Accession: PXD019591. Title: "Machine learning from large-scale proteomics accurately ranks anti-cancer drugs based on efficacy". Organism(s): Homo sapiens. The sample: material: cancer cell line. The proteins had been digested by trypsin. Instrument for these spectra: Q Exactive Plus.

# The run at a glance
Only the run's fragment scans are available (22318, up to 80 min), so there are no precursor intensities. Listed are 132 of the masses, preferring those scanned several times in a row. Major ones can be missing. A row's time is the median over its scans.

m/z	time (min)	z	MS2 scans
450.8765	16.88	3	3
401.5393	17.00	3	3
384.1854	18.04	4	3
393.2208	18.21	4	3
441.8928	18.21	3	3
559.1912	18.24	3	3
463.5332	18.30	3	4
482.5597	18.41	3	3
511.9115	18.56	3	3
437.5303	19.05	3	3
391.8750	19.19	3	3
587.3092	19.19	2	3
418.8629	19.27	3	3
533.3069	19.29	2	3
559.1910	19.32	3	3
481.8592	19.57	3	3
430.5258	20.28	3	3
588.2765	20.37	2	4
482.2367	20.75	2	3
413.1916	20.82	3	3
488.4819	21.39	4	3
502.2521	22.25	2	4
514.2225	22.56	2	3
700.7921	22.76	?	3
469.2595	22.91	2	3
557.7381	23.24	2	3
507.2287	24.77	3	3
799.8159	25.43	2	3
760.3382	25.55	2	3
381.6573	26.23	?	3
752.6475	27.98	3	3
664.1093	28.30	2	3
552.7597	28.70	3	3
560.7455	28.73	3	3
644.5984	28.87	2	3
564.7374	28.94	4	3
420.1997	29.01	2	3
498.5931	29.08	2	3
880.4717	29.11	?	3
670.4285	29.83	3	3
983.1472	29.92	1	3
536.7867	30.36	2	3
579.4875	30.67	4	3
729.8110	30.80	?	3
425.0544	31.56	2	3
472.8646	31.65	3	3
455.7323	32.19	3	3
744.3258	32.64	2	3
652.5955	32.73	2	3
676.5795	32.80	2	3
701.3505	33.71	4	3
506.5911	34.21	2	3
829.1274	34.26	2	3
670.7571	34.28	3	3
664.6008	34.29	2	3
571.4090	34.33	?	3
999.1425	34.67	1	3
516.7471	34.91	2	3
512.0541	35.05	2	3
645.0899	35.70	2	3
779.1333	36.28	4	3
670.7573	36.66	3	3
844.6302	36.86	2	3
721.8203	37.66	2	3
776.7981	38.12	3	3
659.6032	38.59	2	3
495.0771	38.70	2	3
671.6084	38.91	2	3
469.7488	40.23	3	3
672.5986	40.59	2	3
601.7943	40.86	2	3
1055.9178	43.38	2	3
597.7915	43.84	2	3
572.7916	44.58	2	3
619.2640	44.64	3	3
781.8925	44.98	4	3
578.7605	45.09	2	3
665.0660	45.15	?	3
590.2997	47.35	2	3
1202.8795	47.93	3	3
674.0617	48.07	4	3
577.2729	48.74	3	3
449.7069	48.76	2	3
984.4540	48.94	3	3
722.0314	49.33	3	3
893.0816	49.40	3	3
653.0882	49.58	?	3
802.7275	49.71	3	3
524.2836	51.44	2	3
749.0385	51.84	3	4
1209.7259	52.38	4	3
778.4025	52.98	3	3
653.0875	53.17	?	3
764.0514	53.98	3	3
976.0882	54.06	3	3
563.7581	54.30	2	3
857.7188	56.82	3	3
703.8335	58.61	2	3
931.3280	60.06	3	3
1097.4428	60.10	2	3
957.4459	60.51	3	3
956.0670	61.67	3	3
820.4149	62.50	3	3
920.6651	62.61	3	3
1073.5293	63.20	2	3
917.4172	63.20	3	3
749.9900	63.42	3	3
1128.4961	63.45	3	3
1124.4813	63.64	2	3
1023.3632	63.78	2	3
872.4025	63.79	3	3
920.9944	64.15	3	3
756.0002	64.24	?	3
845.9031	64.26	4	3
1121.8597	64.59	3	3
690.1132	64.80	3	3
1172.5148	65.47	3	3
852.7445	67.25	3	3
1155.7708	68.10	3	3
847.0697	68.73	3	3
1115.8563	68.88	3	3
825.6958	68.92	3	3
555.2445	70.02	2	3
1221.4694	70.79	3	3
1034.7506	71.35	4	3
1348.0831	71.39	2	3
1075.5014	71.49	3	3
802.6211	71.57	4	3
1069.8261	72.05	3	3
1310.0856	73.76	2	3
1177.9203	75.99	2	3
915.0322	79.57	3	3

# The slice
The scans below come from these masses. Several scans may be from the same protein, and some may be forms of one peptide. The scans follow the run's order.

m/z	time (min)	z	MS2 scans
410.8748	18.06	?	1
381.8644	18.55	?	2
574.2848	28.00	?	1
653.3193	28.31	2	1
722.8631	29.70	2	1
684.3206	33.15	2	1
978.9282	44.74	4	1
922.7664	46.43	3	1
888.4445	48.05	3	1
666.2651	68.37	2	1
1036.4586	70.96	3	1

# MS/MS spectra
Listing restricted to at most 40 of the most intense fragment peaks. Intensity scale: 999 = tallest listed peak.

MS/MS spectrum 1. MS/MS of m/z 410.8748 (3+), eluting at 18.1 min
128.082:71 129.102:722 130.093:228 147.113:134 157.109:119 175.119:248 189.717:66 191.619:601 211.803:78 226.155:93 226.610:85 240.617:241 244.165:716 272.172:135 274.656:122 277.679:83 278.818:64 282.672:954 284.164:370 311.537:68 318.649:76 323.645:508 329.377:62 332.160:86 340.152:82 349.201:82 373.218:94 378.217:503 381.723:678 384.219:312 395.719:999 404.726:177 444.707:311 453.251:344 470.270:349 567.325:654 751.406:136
Labelled peaks: y(1) (175.119) | y(3) (373.218) | y(4) (470.270) | y(5) (567.325) | y(5)^2 (284.164) | y(7) (751.406) | b(2)^2 (157.109) | b(3)-H3PO4^2 (191.619) | b(5)-H2O^2 (323.645) | precursor-H3PO4^3 (378.217)
Ranking:
* RRS[Phospho]PSPPPTR [0.95]
Source protein: Serine/arginine repetitive matrix protein 1 (SRRM1, Q8IYB3)

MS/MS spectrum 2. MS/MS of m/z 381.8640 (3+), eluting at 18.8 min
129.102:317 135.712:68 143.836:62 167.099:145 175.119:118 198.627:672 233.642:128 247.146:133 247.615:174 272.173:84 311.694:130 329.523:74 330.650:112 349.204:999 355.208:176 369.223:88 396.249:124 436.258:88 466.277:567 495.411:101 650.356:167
Labelled peaks: y(1) (175.119) | y(2) (272.173) | y(3) (369.223) | y(4) (466.277) | y(4)^2 (233.642) | y(6) (650.356) | b(3)^2 (247.615) | b(3)-H3PO4 (396.249) | b(3)-H3PO4^2 (198.627) | b(5)-H2O^2 (330.650) | precursor-H3PO4^3 (349.204)
Ranking:
* RRT[Phospho]PSPPPR [0.98]
Source protein: Serine/arginine repetitive matrix protein 1 (SRRM1, Q8IYB3)

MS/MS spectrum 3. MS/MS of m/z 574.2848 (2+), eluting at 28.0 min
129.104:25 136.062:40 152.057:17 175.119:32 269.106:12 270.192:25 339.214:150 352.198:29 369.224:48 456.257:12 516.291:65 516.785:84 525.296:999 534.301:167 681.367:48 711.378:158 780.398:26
Labelled peaks: y(1) (175.119) | y(3) (369.224) | y(4) (456.257) | y(7) (711.378) | b(2) (270.192) | y(3)-NH3 (352.198) | y(8)-H3PO4 (780.398) | b(3)-H3PO4 (339.214) | b(7)-H3PO4 (681.367) | precursor-H3PO4^2 (525.296)
Ranking:
* RLS[Phospho]PSASPPR [0.99]
Source protein: Serine/arginine repetitive matrix protein 1 (SRRM1, Q8IYB3)

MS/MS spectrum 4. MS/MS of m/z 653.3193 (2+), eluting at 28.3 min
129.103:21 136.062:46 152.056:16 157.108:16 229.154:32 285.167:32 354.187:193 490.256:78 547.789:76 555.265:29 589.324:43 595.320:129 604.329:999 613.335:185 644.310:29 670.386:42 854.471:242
Labelled peaks: y(2) (229.154) | y(6) (670.386) | y(8) (854.471) | b(2) (285.167) | b(3)-H3PO4 (354.187) | b(9)-H3PO4^2 (490.256) | precursor-H3PO4^2 (604.329) | precursor-H2O^2 (644.310)
Ranking:
* RQS[Phospho]PSPSTRPI [0.90]
Source protein: Serine/arginine repetitive matrix protein 1 (SRRM1, Q8IYB3)

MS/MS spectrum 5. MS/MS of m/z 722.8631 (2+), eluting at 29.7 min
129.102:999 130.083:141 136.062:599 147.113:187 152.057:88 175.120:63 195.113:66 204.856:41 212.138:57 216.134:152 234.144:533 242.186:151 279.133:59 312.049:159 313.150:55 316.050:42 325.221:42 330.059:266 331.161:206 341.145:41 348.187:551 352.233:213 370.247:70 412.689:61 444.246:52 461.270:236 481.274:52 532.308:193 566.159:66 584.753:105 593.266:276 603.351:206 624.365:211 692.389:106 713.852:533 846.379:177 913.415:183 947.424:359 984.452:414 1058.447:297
Labelled peaks: y(1) (147.113) | y(2) (234.144) | y(3) (348.187) | y(4) (461.270) | y(5) (532.308) | y(6) (603.351) | y(7) (846.379) | y(8) (947.424) | b(2) (242.186) | b(3) (370.247) | b(7) (913.415) | b(8) (984.452) | y(1)-H2O (129.102) | y(2)-H2O (216.134) | y(3)-NH3 (331.161) | y(4)-NH3 (444.246) | y(9)-NH3 (1058.447) | y(10)-H2O^2 (593.266) | b(3)-H2O (352.233) | b(4)-NH3 (481.274) | b(6)-H2O^2 (412.689) | precursor-H2O^2 (713.852)
Ranking:
* KLQQTY[Phospho]AALNSK [0.99]
Source protein: Ras GTPase-activating-like protein IQGAP1 (IQGAP1, P46940)

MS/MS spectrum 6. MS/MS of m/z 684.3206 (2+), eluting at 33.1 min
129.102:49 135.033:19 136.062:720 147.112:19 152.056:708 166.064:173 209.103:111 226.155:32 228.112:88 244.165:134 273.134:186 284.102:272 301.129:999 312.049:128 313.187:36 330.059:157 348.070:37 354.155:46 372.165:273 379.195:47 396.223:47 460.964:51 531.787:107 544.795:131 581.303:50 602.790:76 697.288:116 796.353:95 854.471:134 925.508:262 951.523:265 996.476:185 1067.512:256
Labelled peaks: y(1) (147.112) | y(2) (244.165) | y(6) (697.288) | y(7) (796.353) | y(9) (996.476) | y(10) (1067.512) | y(11)^2 (602.790) | b(2) (301.129) | b(3) (372.165) | y(1)-H2O (129.102) | y(2)-H2O (226.155) | y(3)-H3PO4 (313.187) | b(3)-H2O (354.155) | a(2) (273.134) | internal HA (209.103)
Ranking:
* YHASLVGQTS[Phospho]PK [0.90]
* YHASLVGQT[Phospho]SPK [0.05]
Localization is not certain.
Source protein: Nucleolar protein 58 (NOP58, Q9Y2X3)

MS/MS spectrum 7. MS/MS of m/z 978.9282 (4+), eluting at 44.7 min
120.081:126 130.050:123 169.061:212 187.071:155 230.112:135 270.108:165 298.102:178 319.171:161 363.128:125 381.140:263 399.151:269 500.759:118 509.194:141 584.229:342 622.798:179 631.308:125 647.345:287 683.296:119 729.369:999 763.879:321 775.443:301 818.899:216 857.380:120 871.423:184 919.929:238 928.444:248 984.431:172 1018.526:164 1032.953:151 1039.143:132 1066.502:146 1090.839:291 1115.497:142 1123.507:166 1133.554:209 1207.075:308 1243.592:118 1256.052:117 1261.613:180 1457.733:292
Labelled peaks: y(3) (319.171) | y(6) (647.345) | y(7) (775.443) | y(9) (1018.526) | y(10) (1133.554) | y(11) (1261.613) | y(11)^2 (631.308) | y(13) (1457.733) | y(13)^2 (729.369) | b(2) (187.071) | y(9)-H2O^2 (500.759) | y(11)-H2O (1243.592) | y(11)-NH3^2 (622.798) | y(14)-H3PO4^2 (763.879) | y(16)-H3PO4^2 (871.423) | y(17)-H3PO4^2 (928.444) | y(18)-NH3^2 (1032.953) | b(2)-H2O (169.061) | b(3)-H2O (298.102) | b(4)-H2O (399.151) | b(6)-H2O (584.229) | b(7)-H2O (683.296) | internal TQ (230.112) | F immonium (120.081)
Ranking:
* EGETQGVAFEHESPADFQNSQS[Phospho]PVQDQDKSQLSGR [0.75]
* EGETQGVAFEHESPADFQNS[Phospho]QSPVQDQDKSQLSGR [0.10]
Localization is not certain.
Source protein: RNA-binding protein 6 (RBM6, P78332)

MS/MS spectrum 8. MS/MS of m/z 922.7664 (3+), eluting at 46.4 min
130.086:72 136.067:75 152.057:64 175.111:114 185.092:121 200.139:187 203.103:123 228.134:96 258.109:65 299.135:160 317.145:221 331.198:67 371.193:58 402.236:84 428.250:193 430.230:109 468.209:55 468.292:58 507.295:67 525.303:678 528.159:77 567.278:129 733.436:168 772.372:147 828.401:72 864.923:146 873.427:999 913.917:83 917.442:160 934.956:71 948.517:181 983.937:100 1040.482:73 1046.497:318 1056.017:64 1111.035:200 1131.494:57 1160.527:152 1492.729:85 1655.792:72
Labelled peaks: y(7) (917.442) | y(8) (1046.497) | y(9)^2 (567.278) | y(17)^2 (1040.482) | b(2) (228.134) | y(1)-NH3 (130.086) | y(8)-H3PO4 (948.517) | a(2) (200.139)
Ranking:
* NLDTKN[Deamidated]YDSKIPENSEFPFVS[Phospho]LK [0.45]
Source protein: Lysine-specific demethylase RSBN1L (RSBN1L, Q6PCB5), if the peptide is right

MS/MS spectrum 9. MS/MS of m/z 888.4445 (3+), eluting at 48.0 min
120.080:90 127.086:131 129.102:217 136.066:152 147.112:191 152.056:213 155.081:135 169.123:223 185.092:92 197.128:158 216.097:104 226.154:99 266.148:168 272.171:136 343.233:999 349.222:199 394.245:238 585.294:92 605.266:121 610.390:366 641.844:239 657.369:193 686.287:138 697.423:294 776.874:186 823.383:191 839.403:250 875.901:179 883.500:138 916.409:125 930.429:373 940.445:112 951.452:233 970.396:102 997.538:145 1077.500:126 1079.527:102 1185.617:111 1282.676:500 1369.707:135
Labelled peaks: y(1) (147.112) | y(3) (343.233) | y(6) (610.390) | y(7) (697.423) | y(8) (883.500) | y(9) (997.538) | y(11) (1185.617) | y(12) (1282.676) | y(12)^2 (641.844) | y(13) (1369.707) | b(2) (226.154) | b(4) (394.245) | b(10) (1079.527) | y(1)-H2O (129.102) | b(7)-H3PO4 (657.369) | internal SP (185.092) | internal PV (197.128) | internal QS (216.097) | internal PPA (266.148) | internal PPS[Phospho]PVQ (686.287)
Ranking:
* KPPAPPS[Phospho]PVQSQSPSTNWSPAVPVK [0.99]
Source protein: Serine/arginine repetitive matrix protein 1 (SRRM1, Q8IYB3)

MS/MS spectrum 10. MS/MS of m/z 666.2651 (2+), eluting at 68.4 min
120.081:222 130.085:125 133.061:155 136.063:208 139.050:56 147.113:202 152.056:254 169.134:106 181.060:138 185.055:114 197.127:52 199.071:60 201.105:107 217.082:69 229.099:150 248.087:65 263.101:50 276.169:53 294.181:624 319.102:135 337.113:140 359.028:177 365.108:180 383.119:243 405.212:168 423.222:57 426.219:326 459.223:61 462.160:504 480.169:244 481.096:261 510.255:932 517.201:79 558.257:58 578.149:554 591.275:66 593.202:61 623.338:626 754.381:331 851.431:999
Labelled peaks: y(1) (147.113) | y(2) (294.181) | y(3) (423.222) | y(4) (510.255) | y(5) (623.338) | y(6) (754.381) | y(7) (851.431) | y(7)^2 (426.219) | b(2) (199.071) | b(4) (481.096) | b(5) (578.149) | y(1)-NH3 (130.085) | y(2)-H2O (276.169) | y(3)-H2O (405.212) | b(2)-H2O (181.060) | b(4)-H3PO4 (383.119) | b(5)-H3PO4 (480.169) | internal PM-CO (201.105) | internal SE (217.082) | internal PM (229.099) | internal PMLSE (558.257) | F immonium (120.081)
Ranking:
* [Gln->pyro-Glu]-QSS[Phospho]DPMLSEFK [0.90]
* [Gln->pyro-Glu]-QS[Phospho]SDPMLSEFK [0.10]
Localization is not certain.
Source protein: Rho guanine nucleotide exchange factor 1 (ARHGEF1, Q92888)

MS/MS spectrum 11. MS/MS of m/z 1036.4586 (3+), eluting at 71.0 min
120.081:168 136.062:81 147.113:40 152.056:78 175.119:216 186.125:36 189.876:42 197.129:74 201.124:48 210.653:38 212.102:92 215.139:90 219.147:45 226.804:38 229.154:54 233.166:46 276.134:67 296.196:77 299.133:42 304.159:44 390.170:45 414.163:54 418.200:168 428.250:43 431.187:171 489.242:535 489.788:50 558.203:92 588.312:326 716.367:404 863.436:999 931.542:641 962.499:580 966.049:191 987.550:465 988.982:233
Labelled peaks: y(1) (175.119) | y(2) (304.159) | y(3) (418.200) | y(4) (489.242) | y(5) (588.312) | y(6) (716.367) | y(7) (863.436) | y(8) (962.499) | b(2) (215.139) | b(4) (428.250) | b(2)-H2O (197.129) | b(3)-H2O (296.196) | internal TV (201.124) | internal NP (212.102) | internal FQ (276.134) | F immonium (120.081)
Ranking:
* ITVNPDS[Phospho]EELFSDNENNFVFQVANER [0.45]
* ITVNPDSEELFS[Phospho]DNENNFVFQVANER [0.40]
Localization is not certain.
Source protein: Breast cancer type 2 susceptibility protein (BRCA2, P51587)

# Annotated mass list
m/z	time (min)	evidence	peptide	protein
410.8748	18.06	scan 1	RRS[Phospho]PSPPPTR	SRRM1
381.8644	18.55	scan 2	RRT[Phospho]PSPPPR	SRRM1
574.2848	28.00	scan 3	RLS[Phospho]PSASPPR	SRRM1
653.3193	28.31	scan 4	RQS[Phospho]PSPSTRPI	SRRM1
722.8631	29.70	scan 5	KLQQTY[Phospho]AALNSK	IQGAP1
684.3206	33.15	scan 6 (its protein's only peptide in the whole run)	YHASLVGQTS[Phospho]PK (site uncertain)	NOP58 (rests on one peptide)
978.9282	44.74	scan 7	EGETQGVAFEHESPADFQNSQS[Phospho]PVQDQDKSQLSGR (site uncertain)	RBM6
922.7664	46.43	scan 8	NLDTKN[Deamidated]YDSKIPENSEFPFVS[Phospho]LK (only a guess)	RSBN1L, if the peptide is right
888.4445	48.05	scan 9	KPPAPPS[Phospho]PVQSQSPSTNWSPAVPVK	SRRM1
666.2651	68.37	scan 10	[Gln->pyro-Glu]-QSS[Phospho]DPMLSEFK (site uncertain)	ARHGEF1
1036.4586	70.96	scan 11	ITVNPDS[Phospho]EELFSDNENNFVFQVANER (site uncertain)	BRCA2

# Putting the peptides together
- Scans 1, 2, 3, 4 and 9: 5 peptides of Serine/arginine repetitive matrix protein 1 (SRRM1, Q8IYB3). These scans cover residues 387-396, 547-556, 579-587, 711-721 and 763-787 of its 904 residues.